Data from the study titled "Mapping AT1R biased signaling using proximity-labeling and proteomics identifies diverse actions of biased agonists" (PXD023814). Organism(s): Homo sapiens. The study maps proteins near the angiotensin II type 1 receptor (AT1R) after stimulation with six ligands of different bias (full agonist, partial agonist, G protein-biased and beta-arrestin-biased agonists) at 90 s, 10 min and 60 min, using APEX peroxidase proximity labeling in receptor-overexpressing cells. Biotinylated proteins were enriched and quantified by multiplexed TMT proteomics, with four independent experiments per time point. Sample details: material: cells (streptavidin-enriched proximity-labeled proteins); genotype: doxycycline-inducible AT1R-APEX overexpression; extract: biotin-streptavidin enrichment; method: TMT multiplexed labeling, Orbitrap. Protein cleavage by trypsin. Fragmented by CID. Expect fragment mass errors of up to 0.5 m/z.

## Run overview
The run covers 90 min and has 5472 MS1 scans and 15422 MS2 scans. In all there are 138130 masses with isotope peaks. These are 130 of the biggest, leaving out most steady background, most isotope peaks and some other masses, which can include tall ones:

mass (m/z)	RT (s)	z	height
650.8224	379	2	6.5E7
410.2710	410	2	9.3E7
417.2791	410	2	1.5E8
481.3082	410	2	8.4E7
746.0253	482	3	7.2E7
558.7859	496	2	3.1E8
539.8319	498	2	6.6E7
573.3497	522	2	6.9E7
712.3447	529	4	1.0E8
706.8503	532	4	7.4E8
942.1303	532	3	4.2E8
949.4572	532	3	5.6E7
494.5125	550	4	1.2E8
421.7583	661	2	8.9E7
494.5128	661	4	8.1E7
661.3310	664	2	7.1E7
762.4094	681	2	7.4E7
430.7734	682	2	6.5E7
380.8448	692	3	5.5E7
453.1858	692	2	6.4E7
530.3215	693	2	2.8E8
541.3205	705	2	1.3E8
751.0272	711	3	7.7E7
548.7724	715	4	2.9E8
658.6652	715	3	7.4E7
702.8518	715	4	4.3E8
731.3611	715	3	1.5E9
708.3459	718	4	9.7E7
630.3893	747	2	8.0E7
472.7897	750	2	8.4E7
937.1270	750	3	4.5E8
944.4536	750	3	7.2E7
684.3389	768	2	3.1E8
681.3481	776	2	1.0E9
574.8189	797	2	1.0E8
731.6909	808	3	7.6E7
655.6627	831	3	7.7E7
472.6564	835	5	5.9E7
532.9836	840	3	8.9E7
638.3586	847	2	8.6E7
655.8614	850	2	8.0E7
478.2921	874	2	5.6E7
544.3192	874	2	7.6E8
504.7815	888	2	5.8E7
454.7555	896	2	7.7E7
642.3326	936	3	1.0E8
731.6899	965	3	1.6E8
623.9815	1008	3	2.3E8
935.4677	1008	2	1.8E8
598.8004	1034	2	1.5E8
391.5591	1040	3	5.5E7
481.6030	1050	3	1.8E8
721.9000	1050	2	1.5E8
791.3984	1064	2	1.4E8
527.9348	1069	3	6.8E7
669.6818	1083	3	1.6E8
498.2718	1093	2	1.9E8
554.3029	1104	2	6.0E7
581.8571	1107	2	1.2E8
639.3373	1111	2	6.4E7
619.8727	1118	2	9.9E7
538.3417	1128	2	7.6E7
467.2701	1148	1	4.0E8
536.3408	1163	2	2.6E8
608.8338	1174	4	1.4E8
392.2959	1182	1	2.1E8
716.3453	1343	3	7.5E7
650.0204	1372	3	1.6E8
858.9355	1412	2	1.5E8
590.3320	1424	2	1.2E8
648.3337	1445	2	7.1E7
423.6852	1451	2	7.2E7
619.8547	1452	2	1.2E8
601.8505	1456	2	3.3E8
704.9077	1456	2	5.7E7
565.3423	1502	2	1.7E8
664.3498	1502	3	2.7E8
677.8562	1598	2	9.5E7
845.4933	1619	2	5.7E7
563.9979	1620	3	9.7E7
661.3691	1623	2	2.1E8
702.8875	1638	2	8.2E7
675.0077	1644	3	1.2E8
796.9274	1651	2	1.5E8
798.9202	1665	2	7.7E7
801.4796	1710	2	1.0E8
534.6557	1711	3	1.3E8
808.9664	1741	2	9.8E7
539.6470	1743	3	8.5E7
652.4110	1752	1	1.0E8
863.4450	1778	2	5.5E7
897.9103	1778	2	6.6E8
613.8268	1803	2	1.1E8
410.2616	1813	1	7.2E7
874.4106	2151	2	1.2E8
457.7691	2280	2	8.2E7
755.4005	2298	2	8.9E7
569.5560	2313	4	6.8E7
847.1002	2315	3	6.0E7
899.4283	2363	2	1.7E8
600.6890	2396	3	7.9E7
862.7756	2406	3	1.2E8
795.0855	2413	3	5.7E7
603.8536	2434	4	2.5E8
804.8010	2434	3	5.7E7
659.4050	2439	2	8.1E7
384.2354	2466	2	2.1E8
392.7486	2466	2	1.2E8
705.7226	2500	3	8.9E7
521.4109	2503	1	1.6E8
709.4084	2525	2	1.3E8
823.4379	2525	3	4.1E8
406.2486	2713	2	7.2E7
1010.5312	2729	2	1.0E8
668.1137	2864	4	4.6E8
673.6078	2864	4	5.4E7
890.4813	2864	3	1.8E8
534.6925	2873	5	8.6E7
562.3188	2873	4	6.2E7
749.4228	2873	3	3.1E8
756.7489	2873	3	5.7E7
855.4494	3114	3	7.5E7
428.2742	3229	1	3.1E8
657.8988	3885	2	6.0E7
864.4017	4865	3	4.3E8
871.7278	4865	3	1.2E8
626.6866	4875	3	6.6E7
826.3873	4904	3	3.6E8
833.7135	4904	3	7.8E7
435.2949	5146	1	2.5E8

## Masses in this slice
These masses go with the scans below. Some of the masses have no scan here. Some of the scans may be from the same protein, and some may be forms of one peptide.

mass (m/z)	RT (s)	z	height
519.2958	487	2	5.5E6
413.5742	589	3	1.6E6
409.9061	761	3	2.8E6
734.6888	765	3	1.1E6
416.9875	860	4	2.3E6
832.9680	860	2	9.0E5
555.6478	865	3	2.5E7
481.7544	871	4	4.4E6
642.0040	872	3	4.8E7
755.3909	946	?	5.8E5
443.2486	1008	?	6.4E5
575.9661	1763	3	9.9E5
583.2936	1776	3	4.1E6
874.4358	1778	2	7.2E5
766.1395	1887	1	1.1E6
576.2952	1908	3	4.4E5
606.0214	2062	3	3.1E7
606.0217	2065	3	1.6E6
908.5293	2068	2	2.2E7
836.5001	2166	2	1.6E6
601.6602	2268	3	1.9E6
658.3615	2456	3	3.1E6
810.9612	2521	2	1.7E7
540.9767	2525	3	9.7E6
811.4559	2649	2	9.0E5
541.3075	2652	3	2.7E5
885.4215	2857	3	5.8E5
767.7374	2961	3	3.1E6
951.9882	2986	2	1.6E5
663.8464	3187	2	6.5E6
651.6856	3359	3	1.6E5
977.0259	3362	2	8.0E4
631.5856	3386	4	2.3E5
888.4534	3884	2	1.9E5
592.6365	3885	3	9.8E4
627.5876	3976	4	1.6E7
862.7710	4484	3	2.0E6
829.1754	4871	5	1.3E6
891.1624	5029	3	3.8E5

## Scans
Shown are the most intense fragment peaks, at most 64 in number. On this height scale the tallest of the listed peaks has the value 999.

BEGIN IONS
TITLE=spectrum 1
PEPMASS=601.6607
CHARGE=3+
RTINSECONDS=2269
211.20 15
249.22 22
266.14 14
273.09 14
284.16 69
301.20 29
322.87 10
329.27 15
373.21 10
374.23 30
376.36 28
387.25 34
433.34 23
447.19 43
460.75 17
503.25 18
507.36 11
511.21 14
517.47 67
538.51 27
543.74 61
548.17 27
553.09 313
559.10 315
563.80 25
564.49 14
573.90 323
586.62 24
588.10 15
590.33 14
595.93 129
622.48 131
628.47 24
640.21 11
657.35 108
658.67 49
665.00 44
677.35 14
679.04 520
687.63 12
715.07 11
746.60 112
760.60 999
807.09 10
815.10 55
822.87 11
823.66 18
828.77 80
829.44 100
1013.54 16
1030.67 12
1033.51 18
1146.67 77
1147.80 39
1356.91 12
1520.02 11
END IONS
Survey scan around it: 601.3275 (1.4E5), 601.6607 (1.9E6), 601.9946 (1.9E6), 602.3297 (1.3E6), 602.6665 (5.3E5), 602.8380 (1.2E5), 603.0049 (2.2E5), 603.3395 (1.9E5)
Peak annotations: 284.16 (y2 +HQ); 447.19 (y3 +Y); 657.35 (y5 +PI); 1030.67 (y8 +FLI); 387.25 (b4²⁺); 517.47 (b6²⁺ +FL); 1146.67 (b7 +I); 573.90 (b7²⁺); 622.48 (b8²⁺ +P); 679.04 (b9²⁺ +I); 760.60 (b10²⁺ +Y); 829.44 (b11²⁺ +H); 553.09 (b11³⁺); 433.34 (y7-H2O²⁺); 595.93 (parent-H2O³⁺); 1147.80 (b7+i)
Match: (tmt)-EREEFLIPIYHQ
Certainty: almost certain, 99%
From: Acetyl-CoA carboxylase 1 (ACACA, Q13085)

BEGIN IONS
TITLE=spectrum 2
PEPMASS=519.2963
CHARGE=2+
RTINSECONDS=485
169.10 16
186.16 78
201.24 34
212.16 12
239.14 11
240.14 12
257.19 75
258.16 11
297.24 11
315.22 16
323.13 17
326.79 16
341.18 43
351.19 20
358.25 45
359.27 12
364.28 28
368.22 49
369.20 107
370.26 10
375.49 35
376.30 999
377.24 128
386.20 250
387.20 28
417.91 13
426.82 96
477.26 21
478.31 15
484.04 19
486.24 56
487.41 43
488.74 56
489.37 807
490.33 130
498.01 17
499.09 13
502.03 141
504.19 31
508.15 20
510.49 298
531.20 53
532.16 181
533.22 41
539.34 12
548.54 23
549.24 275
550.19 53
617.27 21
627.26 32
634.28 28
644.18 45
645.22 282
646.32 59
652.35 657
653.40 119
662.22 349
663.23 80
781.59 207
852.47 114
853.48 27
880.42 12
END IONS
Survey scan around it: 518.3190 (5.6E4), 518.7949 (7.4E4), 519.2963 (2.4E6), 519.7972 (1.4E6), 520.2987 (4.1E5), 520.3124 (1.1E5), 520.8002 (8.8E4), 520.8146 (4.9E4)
Peak annotations: 376.30 (y1 +K(tmt)); 489.37 (y2 +I); 652.35 (y3 +Y); 781.59 (y4 +E); 852.47 (y5 +A); 426.82 (y5²⁺); 186.16 (b2 +AN); 257.19 (b3 +A); 386.20 (b4 +E); 549.24 (b5 +Y); 662.22 (b6 +I); 368.22 (b4-H2O); 369.20 (b4-NH3); 531.20 (b5-H2O); 532.16 (b5-NH3); 644.18 (b6-H2O); 645.22 (b6-NH3); 510.49 (parent-H2O²⁺); 370.26 (b4-NH3+i); 377.24 (y1+i); 387.20 (b4+i); 490.33 (y2+i); 533.22 (b5-NH3+i); 550.19 (b5+i); 646.32 (b6-NH3+i); 653.40 (y3+i); 663.23 (b6+i); 853.48 (y5+i)
Match: ANAEYIK(tmt)
Certainty: almost certain, 99%
From: Acetyl-CoA carboxylase 1 (ACACA, Q13085) (or a close relative)

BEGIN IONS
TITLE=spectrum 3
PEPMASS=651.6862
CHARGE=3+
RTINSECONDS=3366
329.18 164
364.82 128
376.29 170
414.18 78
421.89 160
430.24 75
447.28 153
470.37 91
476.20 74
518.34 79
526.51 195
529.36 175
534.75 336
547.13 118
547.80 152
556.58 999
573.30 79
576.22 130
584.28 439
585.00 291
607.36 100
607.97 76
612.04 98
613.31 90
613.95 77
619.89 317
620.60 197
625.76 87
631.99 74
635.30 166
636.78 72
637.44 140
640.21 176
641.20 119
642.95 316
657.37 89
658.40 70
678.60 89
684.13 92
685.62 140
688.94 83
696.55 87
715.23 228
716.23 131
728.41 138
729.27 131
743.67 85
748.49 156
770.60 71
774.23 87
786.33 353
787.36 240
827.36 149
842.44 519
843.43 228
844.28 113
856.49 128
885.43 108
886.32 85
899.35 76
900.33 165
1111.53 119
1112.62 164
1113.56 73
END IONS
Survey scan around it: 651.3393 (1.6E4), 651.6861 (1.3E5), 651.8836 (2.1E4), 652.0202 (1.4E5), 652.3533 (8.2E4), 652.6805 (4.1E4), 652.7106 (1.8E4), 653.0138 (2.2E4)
Peak annotations: 584.28 (y5); 715.23 (y6 +M); 786.33 (y7 +A); 885.43 (y8 +V); 1111.53 (y10 +PE); 556.58 (y10²⁺); 613.31 (y11²⁺ +N); 430.24 (b2 +(tmt)-SL); 529.36 (b3 +V); 657.37 (b4 +Q); 728.41 (b5 +A); 842.44 (b6 +N); 534.75 (b8²⁺ +PE); 619.89 (b10²⁺ +VA); 685.62 (b11²⁺ +M); 899.35 (b15²⁺); 716.23 (y6+i); 843.43 (b6+i)
Match: (tmt)-SLVQANPEVAMDSIIH
Certainty: highly likely, 90%
From: Acetyl-CoA carboxylase 1 (ACACA, Q13085)

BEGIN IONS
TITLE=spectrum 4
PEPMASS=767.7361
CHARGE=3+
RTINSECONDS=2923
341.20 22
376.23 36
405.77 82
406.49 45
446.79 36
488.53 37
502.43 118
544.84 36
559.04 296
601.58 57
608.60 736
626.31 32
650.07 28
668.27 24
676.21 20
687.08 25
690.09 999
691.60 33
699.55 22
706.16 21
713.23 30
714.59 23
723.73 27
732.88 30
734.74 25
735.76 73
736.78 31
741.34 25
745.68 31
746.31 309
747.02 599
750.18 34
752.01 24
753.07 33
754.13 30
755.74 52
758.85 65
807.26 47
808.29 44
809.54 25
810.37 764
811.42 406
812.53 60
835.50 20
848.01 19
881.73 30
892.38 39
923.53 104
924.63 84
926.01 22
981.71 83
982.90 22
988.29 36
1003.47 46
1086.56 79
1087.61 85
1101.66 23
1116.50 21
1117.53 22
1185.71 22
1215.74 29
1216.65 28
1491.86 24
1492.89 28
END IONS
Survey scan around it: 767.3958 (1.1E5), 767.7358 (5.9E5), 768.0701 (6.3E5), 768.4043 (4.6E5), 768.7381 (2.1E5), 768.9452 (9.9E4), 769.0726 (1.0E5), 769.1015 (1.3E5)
Peak annotations: 810.37 (y7); 405.77 (y7²⁺); 923.53 (y8 +I); 1086.56 (y9 +Y); 1185.71 (y10 +V); 650.07 (y11²⁺ +L); 699.55 (y12²⁺ +V); 807.26 (b4); 1003.47 (b6 +PV); 502.43 (b6²⁺); 1116.50 (b7 +L); 559.04 (b7²⁺); 1215.74 (b8 +V); 608.60 (b8²⁺); 690.09 (b9²⁺ +Y); 1491.86 (b10 +I); 746.31 (b10²⁺); 811.42 (y7+i); 1216.65 (b8+i)
Match: (tmt)-EC(cam)C(cam)QPVLVYIPPQAELR
Certainty: almost certain, 99%
From: Acetyl-CoA carboxylase 1 (ACACA, Q13085)

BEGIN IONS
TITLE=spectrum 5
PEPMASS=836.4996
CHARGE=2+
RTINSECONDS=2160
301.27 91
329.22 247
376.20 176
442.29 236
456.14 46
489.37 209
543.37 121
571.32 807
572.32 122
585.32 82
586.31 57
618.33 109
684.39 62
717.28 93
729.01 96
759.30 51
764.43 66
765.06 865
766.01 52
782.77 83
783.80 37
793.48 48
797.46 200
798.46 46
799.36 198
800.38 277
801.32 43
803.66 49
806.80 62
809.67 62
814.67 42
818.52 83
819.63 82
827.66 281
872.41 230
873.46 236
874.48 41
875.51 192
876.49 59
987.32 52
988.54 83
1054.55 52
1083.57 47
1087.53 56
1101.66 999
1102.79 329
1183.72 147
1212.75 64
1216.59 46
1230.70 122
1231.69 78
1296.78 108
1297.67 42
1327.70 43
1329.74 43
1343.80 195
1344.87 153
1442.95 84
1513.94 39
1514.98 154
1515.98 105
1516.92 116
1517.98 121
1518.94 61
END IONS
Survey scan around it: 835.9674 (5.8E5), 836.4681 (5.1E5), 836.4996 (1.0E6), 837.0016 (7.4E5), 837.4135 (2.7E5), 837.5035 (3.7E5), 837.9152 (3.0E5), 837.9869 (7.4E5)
Peak annotations: 376.20 (y1 +K(tmt)); 489.37 (y2 +I); 618.33 (y3 +E); 818.52 (y5 +TV); 875.51 (y6 +G); 1101.66 (y8 +PE); 1230.70 (y9 +E); 1343.80 (y10 +L); 329.22 (b1 +(tmt)-V); 442.29 (b2 +L); 571.32 (b3 +E); 797.46 (b5 +PE); 1054.55 (b8 +GTV); 1183.72 (b9 +E); 1296.78 (b10 +I); 1083.57 (y8-H2O); 1212.75 (y9-H2O); 301.27 (a1); 543.37 (a3); 827.66 (parent-H2O²⁺); 572.32 (b3+i); 798.46 (b5+i); 876.49 (y6+i); 1102.79 (y8+i); 1231.69 (y9+i); 1297.67 (b10+i); 1344.87 (y10+i)
Match: (tmt)-VLEPEGTVEIK(tmt)
Certainty: almost certain, 99%
From: Acetyl-CoA carboxylase 1 (ACACA, Q13085) (or a close relative)

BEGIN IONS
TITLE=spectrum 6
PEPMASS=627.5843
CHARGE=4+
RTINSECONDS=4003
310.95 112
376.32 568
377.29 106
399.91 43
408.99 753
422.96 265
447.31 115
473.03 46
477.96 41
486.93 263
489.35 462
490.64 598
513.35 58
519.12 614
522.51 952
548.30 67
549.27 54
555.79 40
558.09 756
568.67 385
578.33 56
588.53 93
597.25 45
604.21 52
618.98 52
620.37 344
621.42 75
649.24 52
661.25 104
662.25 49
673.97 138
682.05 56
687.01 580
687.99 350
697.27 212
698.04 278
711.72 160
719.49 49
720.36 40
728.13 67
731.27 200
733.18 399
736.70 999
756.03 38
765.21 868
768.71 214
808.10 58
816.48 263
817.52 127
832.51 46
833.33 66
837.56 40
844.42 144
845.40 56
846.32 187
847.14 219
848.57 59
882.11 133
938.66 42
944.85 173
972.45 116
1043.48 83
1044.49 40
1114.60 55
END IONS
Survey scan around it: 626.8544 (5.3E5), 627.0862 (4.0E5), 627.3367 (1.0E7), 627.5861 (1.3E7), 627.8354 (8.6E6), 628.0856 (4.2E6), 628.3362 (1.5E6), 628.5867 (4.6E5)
Peak annotations: 376.32 (y1 +K(tmt)); 489.35 (y2 +I); 620.37 (y3 +M); 310.95 (y3²⁺); 719.49 (y4 +V); 816.48 (y5 +P); 408.99 (y5²⁺); 697.27 (y10²⁺); 733.18 (y11²⁺ +A); 768.71 (y12²⁺ +A); 832.51 (y13²⁺ +Q); 731.27 (b5); 844.42 (b6 +L); 972.45 (b7 +Q); 486.93 (b7²⁺); 1043.48 (b8 +A); 1114.60 (b9 +A); 558.09 (b9²⁺); 687.01 (b11²⁺ +EE); 736.70 (b12²⁺ +V); 765.21 (b13²⁺ +G); 846.32 (b14²⁺ +Y); 944.85 (b16²⁺ +PV); 756.03 (b13-H2O²⁺); 837.56 (b14-H2O²⁺); 377.29 (y1+i); 621.42 (y3+i); 817.52 (y5+i); 845.40 (b6+i); 1044.49 (b8+i)
Match: (tmt)-DVDDGLQAAEEVGYPVMIK(tmt)
Certainty: almost certain, 99%
From: Acetyl-CoA carboxylase 1 (ACACA, Q13085)

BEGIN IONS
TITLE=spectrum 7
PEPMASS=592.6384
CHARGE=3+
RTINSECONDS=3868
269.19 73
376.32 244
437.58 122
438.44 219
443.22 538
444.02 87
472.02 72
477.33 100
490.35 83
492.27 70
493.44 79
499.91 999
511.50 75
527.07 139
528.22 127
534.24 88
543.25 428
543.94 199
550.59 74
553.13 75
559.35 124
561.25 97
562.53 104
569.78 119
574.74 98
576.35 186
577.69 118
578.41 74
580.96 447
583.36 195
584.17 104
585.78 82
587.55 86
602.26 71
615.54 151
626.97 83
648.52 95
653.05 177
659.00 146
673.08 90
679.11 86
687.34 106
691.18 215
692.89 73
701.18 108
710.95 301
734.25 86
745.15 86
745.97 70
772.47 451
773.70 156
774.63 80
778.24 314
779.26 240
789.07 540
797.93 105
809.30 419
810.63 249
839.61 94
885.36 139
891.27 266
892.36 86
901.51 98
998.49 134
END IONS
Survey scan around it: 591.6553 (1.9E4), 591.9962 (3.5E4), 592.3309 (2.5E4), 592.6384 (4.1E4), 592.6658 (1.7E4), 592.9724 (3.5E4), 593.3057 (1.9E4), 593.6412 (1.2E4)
Peak annotations: 269.19 (y2 +SY); 691.18 (y6); 778.24 (y7 +S); 891.27 (y8 +L); 602.26 (b4); 772.47 (b6 +GL); 885.36 (b7 +L); 443.22 (b7²⁺); 998.49 (b8 +L); 499.91 (b8²⁺); 543.25 (b9²⁺ +S); 710.95 (b12²⁺ +YDG); 797.93 (b14²⁺ +SS); 534.24 (b9-H2O²⁺); 789.07 (b14-H2O²⁺); 892.36 (y8+i)
Match: (tmt)-LSDGGLLLSYDGSSY
Certainty: almost certain, 99%
From: Acetyl-CoA carboxylase 1 (ACACA, Q13085)

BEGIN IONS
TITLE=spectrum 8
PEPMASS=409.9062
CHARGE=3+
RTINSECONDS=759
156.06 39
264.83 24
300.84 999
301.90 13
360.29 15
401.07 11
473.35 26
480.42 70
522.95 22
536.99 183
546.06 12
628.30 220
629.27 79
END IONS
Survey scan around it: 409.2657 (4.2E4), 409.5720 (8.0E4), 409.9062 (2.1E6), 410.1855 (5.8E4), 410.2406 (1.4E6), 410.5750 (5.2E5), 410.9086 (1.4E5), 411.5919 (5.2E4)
Peak annotations: 156.06 (y1 +H); 628.30 (y5); 300.84 (b3²⁺ +(tmt)-RVD); 480.42 (b6²⁺ +PVY); 536.99 (b7²⁺ +I); 629.27 (y5+i)
Match: (tmt)-RVDPVYIH
Certainty: more likely than not, 75%
From: Acetyl-CoA carboxylase 1 (ACACA, Q13085), if the peptide is right

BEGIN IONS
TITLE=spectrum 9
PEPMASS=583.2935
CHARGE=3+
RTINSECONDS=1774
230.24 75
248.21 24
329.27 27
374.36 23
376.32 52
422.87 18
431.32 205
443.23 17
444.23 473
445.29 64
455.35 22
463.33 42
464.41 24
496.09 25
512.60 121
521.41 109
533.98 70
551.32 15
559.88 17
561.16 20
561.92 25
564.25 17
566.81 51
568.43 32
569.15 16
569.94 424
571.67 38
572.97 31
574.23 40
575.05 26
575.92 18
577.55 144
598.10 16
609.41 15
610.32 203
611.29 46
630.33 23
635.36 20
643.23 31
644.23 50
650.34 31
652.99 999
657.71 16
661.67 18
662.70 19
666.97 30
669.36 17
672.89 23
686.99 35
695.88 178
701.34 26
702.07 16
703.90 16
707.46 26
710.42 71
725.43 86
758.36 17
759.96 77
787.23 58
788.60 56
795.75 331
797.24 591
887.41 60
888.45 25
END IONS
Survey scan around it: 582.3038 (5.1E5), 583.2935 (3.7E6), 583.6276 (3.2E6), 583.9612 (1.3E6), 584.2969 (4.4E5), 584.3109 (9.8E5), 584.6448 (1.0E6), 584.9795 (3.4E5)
Peak annotations: 376.32 (y1 +K(tmt)); 463.33 (y2 +S); 610.32 (y3 +F); 431.32 (y5²⁺ +ND(na)); 652.99 (y8²⁺ +WQE); 710.42 (y9²⁺ +D); 329.27 (b1 +(tmt)-V); 630.33 (b3 +DW); 887.41 (b5 +QE); 569.94 (b7²⁺ +ND(na)); 643.23 (b8²⁺ +F); 444.23 (b2 or b5²⁺); 577.55 (parent-H2O³⁺); 611.29 (y3+i); 888.45 (b5+i)
Match: (tmt)-VDWQENDFSK(tmt) + a sodium ion in place of a proton (+21.982 Da) (site open)
Certainty: highly likely, 90%
From: Acetyl-CoA carboxylase 1 (ACACA, Q13085)

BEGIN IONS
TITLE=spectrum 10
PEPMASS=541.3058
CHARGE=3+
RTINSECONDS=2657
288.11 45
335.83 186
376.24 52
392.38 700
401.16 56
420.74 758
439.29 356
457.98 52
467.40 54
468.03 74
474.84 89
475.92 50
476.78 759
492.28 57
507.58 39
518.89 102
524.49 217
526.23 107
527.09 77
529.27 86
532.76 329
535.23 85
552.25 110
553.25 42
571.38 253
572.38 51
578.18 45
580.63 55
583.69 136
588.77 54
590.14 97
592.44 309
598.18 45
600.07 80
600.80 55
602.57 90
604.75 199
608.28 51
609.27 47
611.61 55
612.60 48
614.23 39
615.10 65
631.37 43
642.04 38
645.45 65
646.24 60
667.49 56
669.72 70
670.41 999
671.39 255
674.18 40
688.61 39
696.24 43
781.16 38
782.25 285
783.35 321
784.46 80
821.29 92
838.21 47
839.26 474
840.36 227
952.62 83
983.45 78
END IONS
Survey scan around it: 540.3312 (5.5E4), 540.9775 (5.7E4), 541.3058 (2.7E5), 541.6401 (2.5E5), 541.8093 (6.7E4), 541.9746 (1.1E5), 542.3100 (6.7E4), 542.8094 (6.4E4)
Peak annotations: 439.29 (y3 +TYR); 552.25 (y4 +I); 782.25 (y6 +N(deam)D); 839.26 (y7 +G); 952.62 (y8 +I); 476.78 (y8²⁺); 526.23 (y9²⁺ +V); 571.38 (b3 +(tmt)-DII); 670.41 (b4 +V); 335.83 (b4²⁺); 783.35 (b5 +I); 592.44 (b9²⁺); 821.29 (y7-H2O); 572.38 (b3+i); 671.39 (b4+i); 784.46 (b5+i)
Match: (tmt)-DIIVIGN(deam)DITYR
Certainty: highly likely, 95%
From: Acetyl-CoA carboxylase 1 (ACACA, Q13085)

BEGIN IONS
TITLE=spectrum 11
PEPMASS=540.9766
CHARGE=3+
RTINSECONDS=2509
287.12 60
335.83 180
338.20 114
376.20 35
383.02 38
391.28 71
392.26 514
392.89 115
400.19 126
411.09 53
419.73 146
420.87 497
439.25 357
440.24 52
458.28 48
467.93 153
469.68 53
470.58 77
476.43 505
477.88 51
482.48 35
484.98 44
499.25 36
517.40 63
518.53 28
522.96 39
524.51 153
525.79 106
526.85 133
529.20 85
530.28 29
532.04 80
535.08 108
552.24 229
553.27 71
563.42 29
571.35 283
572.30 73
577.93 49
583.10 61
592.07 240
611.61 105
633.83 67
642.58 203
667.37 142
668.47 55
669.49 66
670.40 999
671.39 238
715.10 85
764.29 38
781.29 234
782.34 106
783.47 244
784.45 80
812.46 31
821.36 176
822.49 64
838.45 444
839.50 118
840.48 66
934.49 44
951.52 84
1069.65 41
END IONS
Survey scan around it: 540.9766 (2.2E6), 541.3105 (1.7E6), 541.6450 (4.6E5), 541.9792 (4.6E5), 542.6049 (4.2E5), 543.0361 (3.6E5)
Relative to scan 10, this peptide measures about 0.99 Da lighter. Recurring here: scan 10's b4, b4²⁺, b5, b9²⁺, y3, y4, y8²⁺ and y9²⁺.
Peak annotations: 338.20 (y2 +YR); 439.25 (y3 +T); 552.24 (y4 +I); 667.37 (y5 +D); 781.29 (y6 +N); 391.28 (y6²⁺); 838.45 (y7 +G); 419.73 (y7²⁺); 951.52 (y8 +I); 476.43 (y8²⁺); 525.79 (y9²⁺ +V); 458.28 (b2 +(tmt)-DI); 571.35 (b3 +I); 670.40 (b4 +V); 335.83 (b4²⁺); 783.47 (b5 +I); 392.26 (b5²⁺); 420.87 (b6²⁺ +G); 477.88 (b7²⁺ +N); 1069.65 (b8 +D); 592.07 (b9²⁺ +I); 642.58 (b10²⁺ +T); 764.29 (y6-NH3); 821.36 (y7-NH3); 934.49 (y8-NH3); 715.10 (b11-H2O²⁺); 572.30 (b3+i); 668.47 (y5+i); 671.39 (b4+i); 782.34 (y6+i); 784.45 (b5+i); 839.50 (y7+i)
Match: (tmt)-DIIVIGNDITYR
Certainty: almost certain, 99%
From: Acetyl-CoA carboxylase 1 (ACACA, Q13085)

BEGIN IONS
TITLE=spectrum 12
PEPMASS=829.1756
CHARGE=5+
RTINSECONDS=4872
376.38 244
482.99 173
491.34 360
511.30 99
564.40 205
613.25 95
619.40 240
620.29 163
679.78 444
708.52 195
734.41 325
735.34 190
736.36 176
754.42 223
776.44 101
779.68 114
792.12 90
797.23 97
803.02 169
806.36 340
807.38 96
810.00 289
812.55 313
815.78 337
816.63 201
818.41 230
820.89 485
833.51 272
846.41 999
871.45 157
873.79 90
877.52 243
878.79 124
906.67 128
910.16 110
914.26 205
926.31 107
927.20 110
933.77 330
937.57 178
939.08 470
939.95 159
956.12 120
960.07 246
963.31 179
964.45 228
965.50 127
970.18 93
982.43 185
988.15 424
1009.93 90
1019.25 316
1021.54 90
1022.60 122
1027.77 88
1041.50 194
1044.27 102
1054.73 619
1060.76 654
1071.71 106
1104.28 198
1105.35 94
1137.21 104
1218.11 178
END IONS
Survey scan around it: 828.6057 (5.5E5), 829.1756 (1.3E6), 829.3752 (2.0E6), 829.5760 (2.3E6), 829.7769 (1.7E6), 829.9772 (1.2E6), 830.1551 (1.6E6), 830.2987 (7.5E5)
Peak annotations: 376.38 (y1 +K(tmt)); 491.34 (y2 +D); 970.18 (y15²⁺); 679.78 (y16³⁺ +P); 815.78 (y20³⁺); 939.08 (y23³⁺ +SDS(ph)); 988.15 (y24³⁺ +F); 734.41 (b4); 833.51 (b5 +V); 964.45 (b6 +M); 1021.54 (b7 +G); 708.52 (y17³⁺ or b10²⁺); 965.50 (b6+i)
Match: (tmt)-IFDEVMGC(cam)FSDS(ph)PPQSPTFPEAGHTSLYDEDK(tmt)
Certainty: about even, 40%
Close rivals: (tmt)-IFDEVMGC(cam)FSDSPPQS(ph)PTFPEAGHTSLYDEDK(tmt) - less likely, 35%; (tmt)-IFDEVMGC(cam)FS(ph)DSPPQSPTFPEAGHTSLYDEDK(tmt) - less likely, 5%
Localization is not certain.
From: Acetyl-CoA carboxylase 1 (ACACA, Q13085), if the peptide is right

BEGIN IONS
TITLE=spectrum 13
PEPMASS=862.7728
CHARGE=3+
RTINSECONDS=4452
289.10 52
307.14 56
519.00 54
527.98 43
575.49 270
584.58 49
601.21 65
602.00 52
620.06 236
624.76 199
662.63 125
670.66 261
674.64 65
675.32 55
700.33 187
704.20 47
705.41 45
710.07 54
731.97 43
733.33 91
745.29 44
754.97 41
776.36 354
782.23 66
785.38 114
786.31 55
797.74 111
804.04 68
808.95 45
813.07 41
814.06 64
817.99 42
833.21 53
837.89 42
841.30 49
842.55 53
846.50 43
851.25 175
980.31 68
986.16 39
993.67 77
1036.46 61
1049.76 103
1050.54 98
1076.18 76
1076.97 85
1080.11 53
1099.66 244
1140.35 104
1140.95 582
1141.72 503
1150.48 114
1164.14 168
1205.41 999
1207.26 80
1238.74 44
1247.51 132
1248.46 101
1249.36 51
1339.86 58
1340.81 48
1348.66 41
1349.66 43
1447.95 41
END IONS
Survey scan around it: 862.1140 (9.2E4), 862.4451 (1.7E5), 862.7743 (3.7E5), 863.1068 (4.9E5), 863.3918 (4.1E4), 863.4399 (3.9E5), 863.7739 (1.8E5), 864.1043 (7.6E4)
Peak annotations: 307.14 (y2 +QC(cam)); 704.20 (y5 +HME); 833.21 (y6 +E); 980.31 (y7 +F); 1150.48 (y9 +AV); 1247.51 (y10 +P); 624.76 (y10²⁺); 1348.66 (y11 +T); 785.38 (b5); 1238.74 (b10); 620.06 (b10²⁺); 1339.86 (b11 +T); 670.66 (b11²⁺); 804.04 (b14²⁺ +PAV); 1076.18 (b18²⁺); 1140.95 (b19²⁺ +E); 289.10 (y2-H2O); 786.31 (b5+i); 1248.46 (y10+i); 1340.81 (b11+i); 1349.66 (y11+i)
Match: (tmt)-IIEEAPATIATPAVFEHMEQC(cam)
Certainty: highly likely, 90%
From: Acetyl-CoA carboxylase 1 (ACACA, Q13085)

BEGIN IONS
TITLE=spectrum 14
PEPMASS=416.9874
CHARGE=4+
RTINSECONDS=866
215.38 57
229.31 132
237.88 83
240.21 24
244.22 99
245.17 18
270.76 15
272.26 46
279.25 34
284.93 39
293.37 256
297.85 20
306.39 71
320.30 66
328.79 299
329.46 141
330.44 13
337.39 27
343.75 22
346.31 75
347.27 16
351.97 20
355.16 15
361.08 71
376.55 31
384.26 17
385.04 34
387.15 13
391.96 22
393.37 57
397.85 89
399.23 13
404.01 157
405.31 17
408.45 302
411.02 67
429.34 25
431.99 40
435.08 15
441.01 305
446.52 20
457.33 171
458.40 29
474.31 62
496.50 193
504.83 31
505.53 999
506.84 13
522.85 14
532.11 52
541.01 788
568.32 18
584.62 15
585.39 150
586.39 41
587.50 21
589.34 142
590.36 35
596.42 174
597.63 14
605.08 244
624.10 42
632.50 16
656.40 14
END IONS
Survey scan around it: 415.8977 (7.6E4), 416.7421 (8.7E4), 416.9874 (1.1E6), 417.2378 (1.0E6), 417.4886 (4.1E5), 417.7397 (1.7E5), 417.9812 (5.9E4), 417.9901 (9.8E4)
Peak annotations: 272.26 (y2 +PR); 441.01 (y8²⁺); 505.53 (y9²⁺ +E); 541.01 (y10²⁺ +A); 605.08 (y11²⁺ +Q); 329.46 (b1 +(tmt)-V); 457.33 (b2 +Q); 229.31 (b2²⁺); 585.39 (b3 +Q); 293.37 (b3²⁺); 496.50 (y9-H2O²⁺); 429.34 (a2); 458.40 (b2+i); 586.39 (b3+i)
Match: (tmt)-VQQAELHTGSLPR
Certainty: almost certain, 98%
From: Acetyl-CoA carboxylase 1 (ACACA, Q13085)

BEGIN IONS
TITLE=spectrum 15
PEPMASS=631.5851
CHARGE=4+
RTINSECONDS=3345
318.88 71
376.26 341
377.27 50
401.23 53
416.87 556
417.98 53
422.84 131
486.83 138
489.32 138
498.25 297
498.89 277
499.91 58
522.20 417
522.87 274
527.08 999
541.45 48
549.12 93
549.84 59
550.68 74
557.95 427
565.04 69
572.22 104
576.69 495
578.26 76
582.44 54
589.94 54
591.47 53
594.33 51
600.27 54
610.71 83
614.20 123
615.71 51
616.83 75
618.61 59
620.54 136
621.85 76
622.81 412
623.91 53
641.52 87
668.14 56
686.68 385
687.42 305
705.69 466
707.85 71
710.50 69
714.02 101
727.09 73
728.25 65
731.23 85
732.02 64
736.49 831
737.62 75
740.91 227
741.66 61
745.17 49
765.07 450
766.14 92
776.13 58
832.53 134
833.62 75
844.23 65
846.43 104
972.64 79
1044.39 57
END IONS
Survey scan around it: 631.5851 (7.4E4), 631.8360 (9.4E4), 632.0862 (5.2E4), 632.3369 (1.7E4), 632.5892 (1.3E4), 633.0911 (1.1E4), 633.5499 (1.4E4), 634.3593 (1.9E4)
Relative to scan 6, this peptide measures about 16.00 Da heavier. Recurring here: that scan's b7²⁺, b9²⁺, b11²⁺, b12²⁺, b13²⁺, b14²⁺, y1 and y2. Shifted by that mass, divided by the ion's charge: scan 6's y5 to 832.53, y5²⁺ to 416.87, y10²⁺ to 705.69, y11²⁺ to 740.91.
Peak annotations: 376.26 (y1 +K(tmt)); 489.32 (y2 +I); 832.53 (y5 +PVM(ox)); 416.87 (y5²⁺); 498.25 (y6²⁺ +Y); 527.08 (y7²⁺ +G); 705.69 (y10²⁺ +EEV); 740.91 (y11²⁺ +A); 731.23 (b5); 422.84 (b6²⁺ +L); 972.64 (b7 +Q); 486.83 (b7²⁺); 557.95 (b9²⁺ +AA); 686.68 (b11²⁺ +EE); 736.49 (b12²⁺ +V); 765.07 (b13²⁺ +G); 846.43 (b14²⁺ +Y); 377.27 (y1+i); 833.62 (y5+i)
Match: (tmt)-DVDDGLQAAEEVGYPVM(ox)IK(tmt)
Certainty: almost certain, 99%
From: Acetyl-CoA carboxylase 1 (ACACA, Q13085)

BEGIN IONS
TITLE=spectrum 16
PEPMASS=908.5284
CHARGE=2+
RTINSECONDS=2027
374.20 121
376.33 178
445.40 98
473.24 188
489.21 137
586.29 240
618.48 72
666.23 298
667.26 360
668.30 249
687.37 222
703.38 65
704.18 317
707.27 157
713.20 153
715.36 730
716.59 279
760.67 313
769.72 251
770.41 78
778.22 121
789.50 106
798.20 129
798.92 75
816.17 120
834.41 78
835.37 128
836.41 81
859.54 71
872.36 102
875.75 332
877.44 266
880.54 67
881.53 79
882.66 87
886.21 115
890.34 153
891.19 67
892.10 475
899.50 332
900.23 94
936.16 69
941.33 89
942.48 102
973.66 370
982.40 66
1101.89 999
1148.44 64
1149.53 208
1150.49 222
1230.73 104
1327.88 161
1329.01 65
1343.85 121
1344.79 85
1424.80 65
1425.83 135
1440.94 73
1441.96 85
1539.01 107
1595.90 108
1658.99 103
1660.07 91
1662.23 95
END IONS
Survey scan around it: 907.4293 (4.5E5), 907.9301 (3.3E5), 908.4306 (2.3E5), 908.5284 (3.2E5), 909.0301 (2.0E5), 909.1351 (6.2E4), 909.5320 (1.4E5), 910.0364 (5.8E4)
Relative to scan 5, the neutral mass is about 144.06 Da heavier. Recurring here: that scan's y1, y2, y3, y6, y8, y9 and y10. Shifted by that mass: scan 5's b1 to 473.24 (b3 here), b2 to 586.29 (b4 here), b3 to 715.36 (b5 here), b5 to 941.33 (b7 here), b9 to 1327.88 (b11 here).
Peak annotations: 376.33 (y1 +K(tmt)); 489.21 (y2 +I); 618.48 (y3 +E); 875.75 (y6 +GTV); 1101.89 (y8 +PE); 1230.73 (y9 +E); 1343.85 (y10 +L); 374.20 (b2 +(tmt)-GS); 473.24 (b3 +V); 586.29 (b4 +L); 715.36 (b5 +E); 941.33 (b7 +PE); 1327.88 (b11); 1440.94 (b12 +I); 1424.80 (y11-H2O); 1425.83 (y11-NH3); 445.40 (a3); 687.37 (a5); 899.50 (parent-H2O²⁺); 1329.01 (b11+i); 1344.79 (y10+i)
Match: (tmt)-GSVLEPEGTVEIK(tmt)
Certainty: almost certain, 99%
From: Acetyl-CoA carboxylase 1 (ACACA, Q13085)

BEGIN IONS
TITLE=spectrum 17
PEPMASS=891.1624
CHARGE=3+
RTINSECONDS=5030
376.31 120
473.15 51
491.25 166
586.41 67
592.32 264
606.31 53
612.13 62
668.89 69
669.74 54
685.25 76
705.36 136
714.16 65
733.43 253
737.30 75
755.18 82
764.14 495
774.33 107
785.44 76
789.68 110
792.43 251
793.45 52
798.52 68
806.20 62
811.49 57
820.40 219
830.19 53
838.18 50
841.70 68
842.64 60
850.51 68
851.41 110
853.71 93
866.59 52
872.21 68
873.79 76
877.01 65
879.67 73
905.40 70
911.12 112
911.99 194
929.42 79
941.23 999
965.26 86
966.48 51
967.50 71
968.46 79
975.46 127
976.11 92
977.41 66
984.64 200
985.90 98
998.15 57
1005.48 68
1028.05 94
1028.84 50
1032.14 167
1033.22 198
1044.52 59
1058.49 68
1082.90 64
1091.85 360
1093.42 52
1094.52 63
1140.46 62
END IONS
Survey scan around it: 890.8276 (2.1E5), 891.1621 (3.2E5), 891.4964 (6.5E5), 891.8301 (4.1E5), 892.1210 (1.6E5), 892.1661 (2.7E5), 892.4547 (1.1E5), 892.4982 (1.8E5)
Peak annotations: nothing assigned
Match: not identified

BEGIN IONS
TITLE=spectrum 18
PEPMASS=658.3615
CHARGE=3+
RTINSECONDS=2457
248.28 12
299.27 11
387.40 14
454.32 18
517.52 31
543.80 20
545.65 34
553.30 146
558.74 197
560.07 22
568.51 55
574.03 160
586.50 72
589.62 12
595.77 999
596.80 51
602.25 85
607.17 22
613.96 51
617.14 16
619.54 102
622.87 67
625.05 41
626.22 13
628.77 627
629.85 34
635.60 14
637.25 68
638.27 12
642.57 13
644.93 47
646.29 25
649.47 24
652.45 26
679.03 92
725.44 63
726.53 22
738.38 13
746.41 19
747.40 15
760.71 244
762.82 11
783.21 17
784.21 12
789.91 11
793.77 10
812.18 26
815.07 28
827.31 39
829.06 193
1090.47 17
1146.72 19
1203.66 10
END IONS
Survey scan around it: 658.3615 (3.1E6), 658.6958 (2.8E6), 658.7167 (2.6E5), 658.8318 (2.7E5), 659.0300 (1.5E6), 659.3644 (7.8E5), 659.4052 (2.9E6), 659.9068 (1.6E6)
Against scan 1, this peptide measures about 170.10 Da heavier. Recurring here: that scan's b6²⁺, b7²⁺, b9²⁺, b10²⁺, b11²⁺ and b11³⁺. Shifted by that mass: scan 1's y5 to 827.31 (y7 here).
Peak annotations: 827.31 (y7); 517.52 (b6²⁺); 574.03 (b7²⁺ +I); 679.03 (b9²⁺ +PI); 760.71 (b10²⁺ +Y); 829.06 (b11²⁺ +H); 553.30 (b11³⁺); 595.77 (b12³⁺ +Q); 628.77 (b13³⁺ +V); 652.45 (parent-H2O³⁺)
Match: (tmt)-EREEFLIPIYHQVA
Certainty: about even, 60%
From: Acetyl-CoA carboxylase 1 (ACACA, Q13085), if the peptide is right

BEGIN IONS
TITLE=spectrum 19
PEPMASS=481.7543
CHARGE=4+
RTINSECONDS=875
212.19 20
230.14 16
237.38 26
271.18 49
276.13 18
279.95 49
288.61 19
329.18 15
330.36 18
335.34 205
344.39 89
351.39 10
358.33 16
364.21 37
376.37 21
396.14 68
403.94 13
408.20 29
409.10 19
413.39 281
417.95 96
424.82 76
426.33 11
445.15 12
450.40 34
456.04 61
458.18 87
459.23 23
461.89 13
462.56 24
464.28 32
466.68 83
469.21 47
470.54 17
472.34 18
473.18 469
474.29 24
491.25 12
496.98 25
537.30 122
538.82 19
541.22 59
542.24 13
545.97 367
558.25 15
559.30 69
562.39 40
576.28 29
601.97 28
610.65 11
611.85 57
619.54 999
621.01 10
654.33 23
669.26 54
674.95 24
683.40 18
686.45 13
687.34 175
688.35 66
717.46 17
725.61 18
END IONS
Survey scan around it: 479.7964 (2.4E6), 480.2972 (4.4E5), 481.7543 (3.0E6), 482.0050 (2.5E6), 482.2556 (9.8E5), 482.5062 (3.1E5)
Peak annotations: 376.37 (y1 +K(tmt)); 654.33 (y3 +YD); 545.97 (y7²⁺); 619.54 (y8²⁺ +F); 413.39 (y8³⁺); 458.18 (b2 +(tmt)-VE); 559.30 (b3 +T); 687.34 (b4 +Q); 344.39 (b4²⁺); 417.95 (b5²⁺ +F); 459.23 (b2+i); 688.35 (b4+i)
Match: (tmt)-VETQFQNGHYDK(tmt)
Certainty: almost certain, 99%
From: Acetyl-CoA carboxylase 1 (ACACA, Q13085)

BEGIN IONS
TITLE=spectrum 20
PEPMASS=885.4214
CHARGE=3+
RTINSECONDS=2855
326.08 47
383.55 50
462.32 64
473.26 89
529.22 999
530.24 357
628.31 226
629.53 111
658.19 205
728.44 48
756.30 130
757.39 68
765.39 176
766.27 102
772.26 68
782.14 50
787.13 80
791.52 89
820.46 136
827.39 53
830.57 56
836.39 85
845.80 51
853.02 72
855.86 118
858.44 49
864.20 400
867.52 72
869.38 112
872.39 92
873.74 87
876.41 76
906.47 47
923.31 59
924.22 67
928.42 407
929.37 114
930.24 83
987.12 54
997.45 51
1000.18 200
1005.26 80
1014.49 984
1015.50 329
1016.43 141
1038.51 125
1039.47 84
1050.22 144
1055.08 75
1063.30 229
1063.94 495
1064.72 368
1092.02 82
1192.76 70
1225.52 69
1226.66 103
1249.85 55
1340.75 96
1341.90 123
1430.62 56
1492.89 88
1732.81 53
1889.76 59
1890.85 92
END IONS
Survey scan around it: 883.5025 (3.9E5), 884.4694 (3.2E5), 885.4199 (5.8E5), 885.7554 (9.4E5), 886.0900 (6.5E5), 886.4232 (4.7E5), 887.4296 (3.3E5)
Peak annotations: 529.22 (y4); 628.31 (y5 +V); 765.39 (y6 +H); 836.39 (y7 +A); 923.31 (y8 +S); 462.32 (y8²⁺); 1038.51 (y9 +D); 658.19 (y11²⁺ +FE); 820.46 (y14²⁺ +PID); 864.20 (y15²⁺ +S); 473.26 (b3 +(tmt)-GVS); 756.30 (b5 +PW); 928.42 (b7 +GD); 1225.52 (b10 +SPI); 1340.75 (b11 +D); 1889.76 (b16); 1063.94 (b18²⁺ +HV); 906.47 (y8-NH3); 997.45 (b8-H2O); 728.44 (a5); 530.24 (y4+i); 757.39 (b5+i); 766.27 (y6+i); 929.37 (b7+i); 1039.47 (y9+i)
Match: (tmt)-GVSPWGDSPIDFEDSAHVPC(cam)PR
Certainty: almost certain, 99%
From: Acetyl-CoA carboxylase 1 (ACACA, Q13085)

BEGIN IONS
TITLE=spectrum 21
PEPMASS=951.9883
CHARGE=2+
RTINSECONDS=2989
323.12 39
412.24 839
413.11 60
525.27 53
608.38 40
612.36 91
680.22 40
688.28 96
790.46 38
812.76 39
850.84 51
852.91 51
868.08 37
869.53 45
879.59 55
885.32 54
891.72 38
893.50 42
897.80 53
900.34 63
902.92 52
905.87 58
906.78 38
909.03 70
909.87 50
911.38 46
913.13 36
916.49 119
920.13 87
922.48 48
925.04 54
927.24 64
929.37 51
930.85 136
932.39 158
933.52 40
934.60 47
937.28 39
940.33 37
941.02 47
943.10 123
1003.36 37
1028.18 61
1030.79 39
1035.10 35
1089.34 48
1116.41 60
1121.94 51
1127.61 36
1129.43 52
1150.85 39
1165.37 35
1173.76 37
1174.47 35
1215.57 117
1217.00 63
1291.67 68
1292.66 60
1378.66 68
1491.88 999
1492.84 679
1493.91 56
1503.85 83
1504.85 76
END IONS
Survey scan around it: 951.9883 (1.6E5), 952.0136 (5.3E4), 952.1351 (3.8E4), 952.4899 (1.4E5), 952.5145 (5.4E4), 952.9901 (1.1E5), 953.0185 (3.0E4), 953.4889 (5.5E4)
Peak annotations: 412.24 (y4); 525.27 (y5 +I); 688.28 (y6 +Y); 900.34 (y8 +LV); 1003.36 (b6); 1116.41 (b7 +L); 1215.57 (b8 +V); 1378.66 (b9 +Y); 1491.88 (b10 +I); 790.46 (b4-NH3); 943.10 (parent-H2O²⁺); 413.11 (y4+i); 1492.84 (b10+i)
Match: (tmt)-EC(cam)C(cam)QPVLVYIPPQA
Certainty: about even, 50%
From: Acetyl-CoA carboxylase 1 (ACACA, Q13085), if the peptide is right

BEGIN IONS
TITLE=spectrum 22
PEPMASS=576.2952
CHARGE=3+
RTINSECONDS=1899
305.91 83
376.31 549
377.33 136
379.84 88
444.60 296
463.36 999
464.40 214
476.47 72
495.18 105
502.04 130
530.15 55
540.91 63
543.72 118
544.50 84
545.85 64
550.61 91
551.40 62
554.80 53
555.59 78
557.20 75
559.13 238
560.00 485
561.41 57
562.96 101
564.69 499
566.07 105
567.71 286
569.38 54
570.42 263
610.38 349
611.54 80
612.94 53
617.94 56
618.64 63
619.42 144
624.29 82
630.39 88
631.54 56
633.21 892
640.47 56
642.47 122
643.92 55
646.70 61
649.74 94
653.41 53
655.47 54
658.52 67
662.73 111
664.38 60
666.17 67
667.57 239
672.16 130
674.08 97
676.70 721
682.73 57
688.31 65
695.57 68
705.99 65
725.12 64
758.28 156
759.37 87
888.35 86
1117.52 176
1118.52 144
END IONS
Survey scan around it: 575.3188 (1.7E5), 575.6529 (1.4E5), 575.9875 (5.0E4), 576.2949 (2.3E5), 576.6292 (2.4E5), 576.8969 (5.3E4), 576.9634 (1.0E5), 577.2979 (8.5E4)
Against scan 9, the neutral mass is about 20.99 Da lighter. Recurring here: scan 9's b3, y1, y2 and y3. Moved by the same mass, divided by the ion's charge: that scan's b7²⁺ to 559.13, b8²⁺ to 633.21, y8²⁺ to 642.47.
Peak annotations: 376.31 (y1 +K(tmt)); 463.36 (y2 +S); 610.38 (y3 +F); 305.91 (y3²⁺); 642.47 (y8²⁺); 630.39 (b3 +(tmt)-VDW); 758.28 (b4 +Q); 379.84 (b4²⁺); 444.60 (b5²⁺ +E); 502.04 (b6²⁺ +N(deam)); 1117.52 (b7 +D); 559.13 (b7²⁺); 633.21 (b8²⁺ +F); 676.70 (b9²⁺ +S); 667.57 (b9-H2O²⁺); 570.42 (parent-H2O³⁺); 377.33 (y1+i); 464.40 (y2+i); 611.54 (y3+i); 759.37 (b4+i); 1118.52 (b7+i)
Match: (tmt)-VDWQEN(deam)DFSK(tmt)
Certainty: about even, 55%
Close rivals: (tmt)-VDWQ(deam)ENDFSK(tmt) - less likely, 35%
Localization is not certain.
From: Acetyl-CoA carboxylase 1 (ACACA, Q13085)

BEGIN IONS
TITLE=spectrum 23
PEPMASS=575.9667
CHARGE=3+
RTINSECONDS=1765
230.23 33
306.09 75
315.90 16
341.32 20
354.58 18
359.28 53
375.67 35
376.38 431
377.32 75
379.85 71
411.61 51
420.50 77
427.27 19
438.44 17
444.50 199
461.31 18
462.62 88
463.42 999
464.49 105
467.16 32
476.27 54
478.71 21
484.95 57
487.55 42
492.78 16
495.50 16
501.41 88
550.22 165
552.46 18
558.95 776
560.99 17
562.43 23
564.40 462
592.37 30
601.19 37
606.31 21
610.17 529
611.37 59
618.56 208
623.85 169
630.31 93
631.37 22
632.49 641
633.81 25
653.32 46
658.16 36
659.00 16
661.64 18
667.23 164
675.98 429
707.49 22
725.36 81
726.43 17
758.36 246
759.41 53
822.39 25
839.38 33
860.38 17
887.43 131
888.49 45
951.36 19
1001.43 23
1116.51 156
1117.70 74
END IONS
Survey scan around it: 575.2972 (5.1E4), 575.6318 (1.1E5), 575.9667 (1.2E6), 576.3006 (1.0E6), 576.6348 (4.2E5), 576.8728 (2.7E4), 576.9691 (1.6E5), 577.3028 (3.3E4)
Relative to scan 9, this peptide measures about 21.98 Da lighter. Shared peaks include that scan's b3, b5, y1, y2 and y3. Shifted by that mass, divided by the ion's charge: that scan's b7²⁺ to 558.95, b8²⁺ to 632.49, y5²⁺ to 420.50.
Peak annotations: 376.38 (y1 +K(tmt)); 463.42 (y2 +S); 610.17 (y3 +F); 725.36 (y4 +D); 839.38 (y5 +N); 420.50 (y5²⁺); 484.95 (y6²⁺ +E); 630.31 (b3 +(tmt)-VDW); 758.36 (b4 +Q); 887.43 (b5 +E); 444.50 (b5²⁺); 1001.43 (b6 +N); 501.41 (b6²⁺); 1116.51 (b7 +D); 558.95 (b7²⁺); 632.49 (b8²⁺ +F); 675.98 (b9²⁺ +S); 359.28 (y1-NH3); 592.37 (y3-H2O); 822.39 (y5-NH3); 550.22 (b7-H2O²⁺ or b7-NH3²⁺); 667.23 (b9-H2O²⁺ or b9-NH3²⁺); 377.32 (y1+i); 464.49 (y2+i); 631.37 (b3+i); 726.43 (y4+i); 759.41 (b4+i); 888.49 (b5+i); 1117.70 (b7+i)
Match: (tmt)-VDWQENDFSK(tmt)
Certainty: almost certain, 99%
From: Acetyl-CoA carboxylase 1 (ACACA, Q13085)

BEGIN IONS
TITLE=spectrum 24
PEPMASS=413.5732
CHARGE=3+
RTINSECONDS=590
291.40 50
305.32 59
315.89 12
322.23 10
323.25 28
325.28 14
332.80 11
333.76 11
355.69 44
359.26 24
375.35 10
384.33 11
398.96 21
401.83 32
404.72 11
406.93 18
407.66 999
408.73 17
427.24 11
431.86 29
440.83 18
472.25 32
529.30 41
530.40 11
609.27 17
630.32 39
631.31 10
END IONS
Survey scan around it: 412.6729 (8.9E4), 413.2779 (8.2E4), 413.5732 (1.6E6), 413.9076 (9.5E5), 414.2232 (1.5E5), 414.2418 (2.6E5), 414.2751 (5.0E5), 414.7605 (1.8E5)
Peak annotations: 529.30 (y5); 630.32 (y6 +T); 359.26 (b1 +(tmt)-E); 305.32 (b3²⁺ +LH); 355.69 (b4²⁺ +T); 431.86 (y8-H2O²⁺); 407.66 (parent-H2O³⁺); 530.40 (y5+i); 631.31 (y6+i)
Match: (tmt)-ELHTGSLPR
Certainty: almost certain, 98%
From: Acetyl-CoA carboxylase 1 (ACACA, Q13085)

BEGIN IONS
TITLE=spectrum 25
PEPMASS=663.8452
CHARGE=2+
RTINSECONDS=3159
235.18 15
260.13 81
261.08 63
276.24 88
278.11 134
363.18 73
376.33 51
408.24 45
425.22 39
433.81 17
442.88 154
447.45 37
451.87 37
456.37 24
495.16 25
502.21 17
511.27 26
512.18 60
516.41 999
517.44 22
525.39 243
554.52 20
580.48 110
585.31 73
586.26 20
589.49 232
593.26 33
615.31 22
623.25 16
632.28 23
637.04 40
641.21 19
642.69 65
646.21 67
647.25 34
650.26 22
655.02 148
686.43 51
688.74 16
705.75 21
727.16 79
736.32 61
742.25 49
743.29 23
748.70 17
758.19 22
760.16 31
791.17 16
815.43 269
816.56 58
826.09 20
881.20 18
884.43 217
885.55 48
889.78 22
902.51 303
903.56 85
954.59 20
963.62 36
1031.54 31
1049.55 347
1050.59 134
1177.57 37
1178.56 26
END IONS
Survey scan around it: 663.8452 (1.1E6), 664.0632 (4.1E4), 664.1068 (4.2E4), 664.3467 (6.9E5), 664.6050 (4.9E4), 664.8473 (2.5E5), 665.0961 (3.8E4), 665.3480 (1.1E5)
Peak annotations: 278.11 (y2 +QM); 425.22 (y3 +F); 512.18 (y4 +S); 742.25 (y6 +TE); 456.37 (b2 +(tmt)-LL); 585.31 (b3 +E); 686.43 (b4 +T); 815.43 (b5 +E); 902.51 (b6 +S); 1049.55 (b7 +F); 1177.57 (b8 +Q); 260.13 (y2-H2O); 408.24 (y3-NH3); 495.16 (y4-NH3); 623.25 (y5-H2O); 884.43 (b6-H2O); 1031.54 (b7-H2O); 655.02 (parent-H2O²⁺); 586.26 (b3+i); 743.29 (y6+i); 816.56 (b5+i); 885.55 (b6-H2O+i); 903.56 (b6+i); 1050.59 (b7+i); 1178.56 (b8+i)
Match: (tmt)-LLETESFQM
Certainty: almost certain, 99%
From: Acetyl-CoA carboxylase 1 (ACACA, Q13085)

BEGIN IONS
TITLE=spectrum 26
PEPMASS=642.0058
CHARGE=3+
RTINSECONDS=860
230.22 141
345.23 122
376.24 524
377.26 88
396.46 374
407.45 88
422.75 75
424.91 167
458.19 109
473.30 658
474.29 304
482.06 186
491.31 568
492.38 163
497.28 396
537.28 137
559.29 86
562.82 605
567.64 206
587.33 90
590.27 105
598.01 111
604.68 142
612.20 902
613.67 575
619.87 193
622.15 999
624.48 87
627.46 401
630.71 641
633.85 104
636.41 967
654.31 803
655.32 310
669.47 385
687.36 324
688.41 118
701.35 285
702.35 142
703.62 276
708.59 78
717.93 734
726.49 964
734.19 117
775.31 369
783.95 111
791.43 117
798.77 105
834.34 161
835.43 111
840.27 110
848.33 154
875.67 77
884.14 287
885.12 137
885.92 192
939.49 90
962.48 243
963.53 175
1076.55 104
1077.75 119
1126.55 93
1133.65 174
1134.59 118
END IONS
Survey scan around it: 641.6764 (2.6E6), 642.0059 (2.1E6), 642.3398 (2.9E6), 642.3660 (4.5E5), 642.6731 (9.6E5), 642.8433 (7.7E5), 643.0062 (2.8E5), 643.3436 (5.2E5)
The same neutral mass as scan 19, in a different charge state and at about the same time. Shared peaks include scan 19's b2, b3, b4, y1 and y3.
Peak annotations: 376.24 (y1 +K(tmt)); 491.31 (y2 +D); 654.31 (y3 +Y); 791.43 (y4 +H); 396.46 (y4²⁺); 848.33 (y5 +G); 424.91 (y5²⁺); 458.19 (b2 +(tmt)-VE); 559.29 (b3 +T); 687.36 (b4 +Q); 834.34 (b5 +F); 1076.55 (b7 +QN); 1133.65 (b8 +G); 775.31 (b11²⁺ +HYD); 708.59 (b10-H2O²⁺); 482.06 (y6²⁺ or b6²⁺); 962.48 (y6 or b6); 377.26 (y1+i); 492.38 (y2+i); 655.32 (y3+i); 688.41 (b4+i); 835.43 (b5+i); 1134.59 (b8+i)
Match: (tmt)-VETQFQNGHYDK(tmt)
Certainty: almost certain, 99%
From: Acetyl-CoA carboxylase 1 (ACACA, Q13085)

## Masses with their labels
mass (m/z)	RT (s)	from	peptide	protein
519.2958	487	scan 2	ANAEYIK(tmt)	ACACA (or a close relative)
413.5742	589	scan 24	(tmt)-ELHTGSLPR	ACACA
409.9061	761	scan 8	(tmt)-RVDPVYIH (uncertain)	ACACA, if the peptide is right
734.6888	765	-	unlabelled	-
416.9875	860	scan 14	(tmt)-VQQAELHTGSLPR	ACACA
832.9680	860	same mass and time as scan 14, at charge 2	(tmt)-VQQAELHTGSLPR	ACACA
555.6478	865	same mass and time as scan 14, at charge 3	(tmt)-VQQAELHTGSLPR	ACACA
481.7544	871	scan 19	(tmt)-VETQFQNGHYDK(tmt)	ACACA
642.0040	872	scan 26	(tmt)-VETQFQNGHYDK(tmt)	ACACA
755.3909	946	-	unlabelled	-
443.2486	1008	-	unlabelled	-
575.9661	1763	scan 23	(tmt)-VDWQENDFSK(tmt)	ACACA
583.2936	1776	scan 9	(tmt)-VDWQENDFSK(tmt) plus a sodium ion in place of a proton (+21.982 Da), site not determined	ACACA
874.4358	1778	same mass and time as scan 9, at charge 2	(tmt)-VDWQENDFSK(tmt) and a sodium ion in place of a proton (+21.982 Da), position not fixed by the fragments	ACACA
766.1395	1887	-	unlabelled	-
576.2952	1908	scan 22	(tmt)-VDWQEN(deam)DFSK(tmt) (site uncertain)	ACACA
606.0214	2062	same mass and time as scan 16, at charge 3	(tmt)-GSVLEPEGTVEIK(tmt)	ACACA
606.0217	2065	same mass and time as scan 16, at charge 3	(tmt)-GSVLEPEGTVEIK(tmt)	ACACA
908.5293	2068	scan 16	(tmt)-GSVLEPEGTVEIK(tmt)	ACACA
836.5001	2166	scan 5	(tmt)-VLEPEGTVEIK(tmt)	ACACA (or a close relative)
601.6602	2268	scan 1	(tmt)-EREEFLIPIYHQ	ACACA
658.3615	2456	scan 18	(tmt)-EREEFLIPIYHQVA (uncertain)	ACACA, if the peptide is right
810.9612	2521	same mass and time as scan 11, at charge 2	(tmt)-DIIVIGNDITYR	ACACA
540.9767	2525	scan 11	(tmt)-DIIVIGNDITYR	ACACA
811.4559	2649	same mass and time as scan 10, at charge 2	(tmt)-DIIVIGN(deam)DITYR	ACACA
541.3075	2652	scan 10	(tmt)-DIIVIGN(deam)DITYR	ACACA
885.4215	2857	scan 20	(tmt)-GVSPWGDSPIDFEDSAHVPC(cam)PR	ACACA
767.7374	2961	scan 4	(tmt)-EC(cam)C(cam)QPVLVYIPPQAELR	ACACA
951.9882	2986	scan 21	(tmt)-EC(cam)C(cam)QPVLVYIPPQA (only a guess)	ACACA, if the peptide is right
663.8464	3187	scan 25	(tmt)-LLETESFQM	ACACA
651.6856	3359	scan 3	(tmt)-SLVQANPEVAMDSIIH	ACACA
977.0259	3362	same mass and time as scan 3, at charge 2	(tmt)-SLVQANPEVAMDSIIH	ACACA
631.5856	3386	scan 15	(tmt)-DVDDGLQAAEEVGYPVM(ox)IK(tmt)	ACACA
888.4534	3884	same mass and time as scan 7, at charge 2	(tmt)-LSDGGLLLSYDGSSY	ACACA
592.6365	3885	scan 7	(tmt)-LSDGGLLLSYDGSSY	ACACA
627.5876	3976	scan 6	(tmt)-DVDDGLQAAEEVGYPVMIK(tmt)	ACACA
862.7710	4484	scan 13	(tmt)-IIEEAPATIATPAVFEHMEQC(cam)	ACACA
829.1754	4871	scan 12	(tmt)-IFDEVMGC(cam)FSDS(ph)PPQSPTFPEAGHTSLYDEDK(tmt) (only a guess)	ACACA, if the peptide is right
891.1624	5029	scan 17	unlabelled	-

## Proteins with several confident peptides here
- Scans 1, 2, 3, 4, 5, 6, 7, 9, 10, 11, 13, 14, 15, 16, 19, 20, 22, 23, 24, 25 and 26: 16 peptides of Acetyl-CoA carboxylase 1 (ACACA, Q13085). These scans cover residues 164-170, 267-276, 293-311, 387-407, 481-502, 597-605, 709-723, 826-838, 997-1008, 1676-1687, 2073-2089, 2115-2127, 2170-2181 and 2306-2321 of its 2346 residues. 2 of the peptides could also come from a close relative. Scans 8, 12, 18 and 21 may belong here too.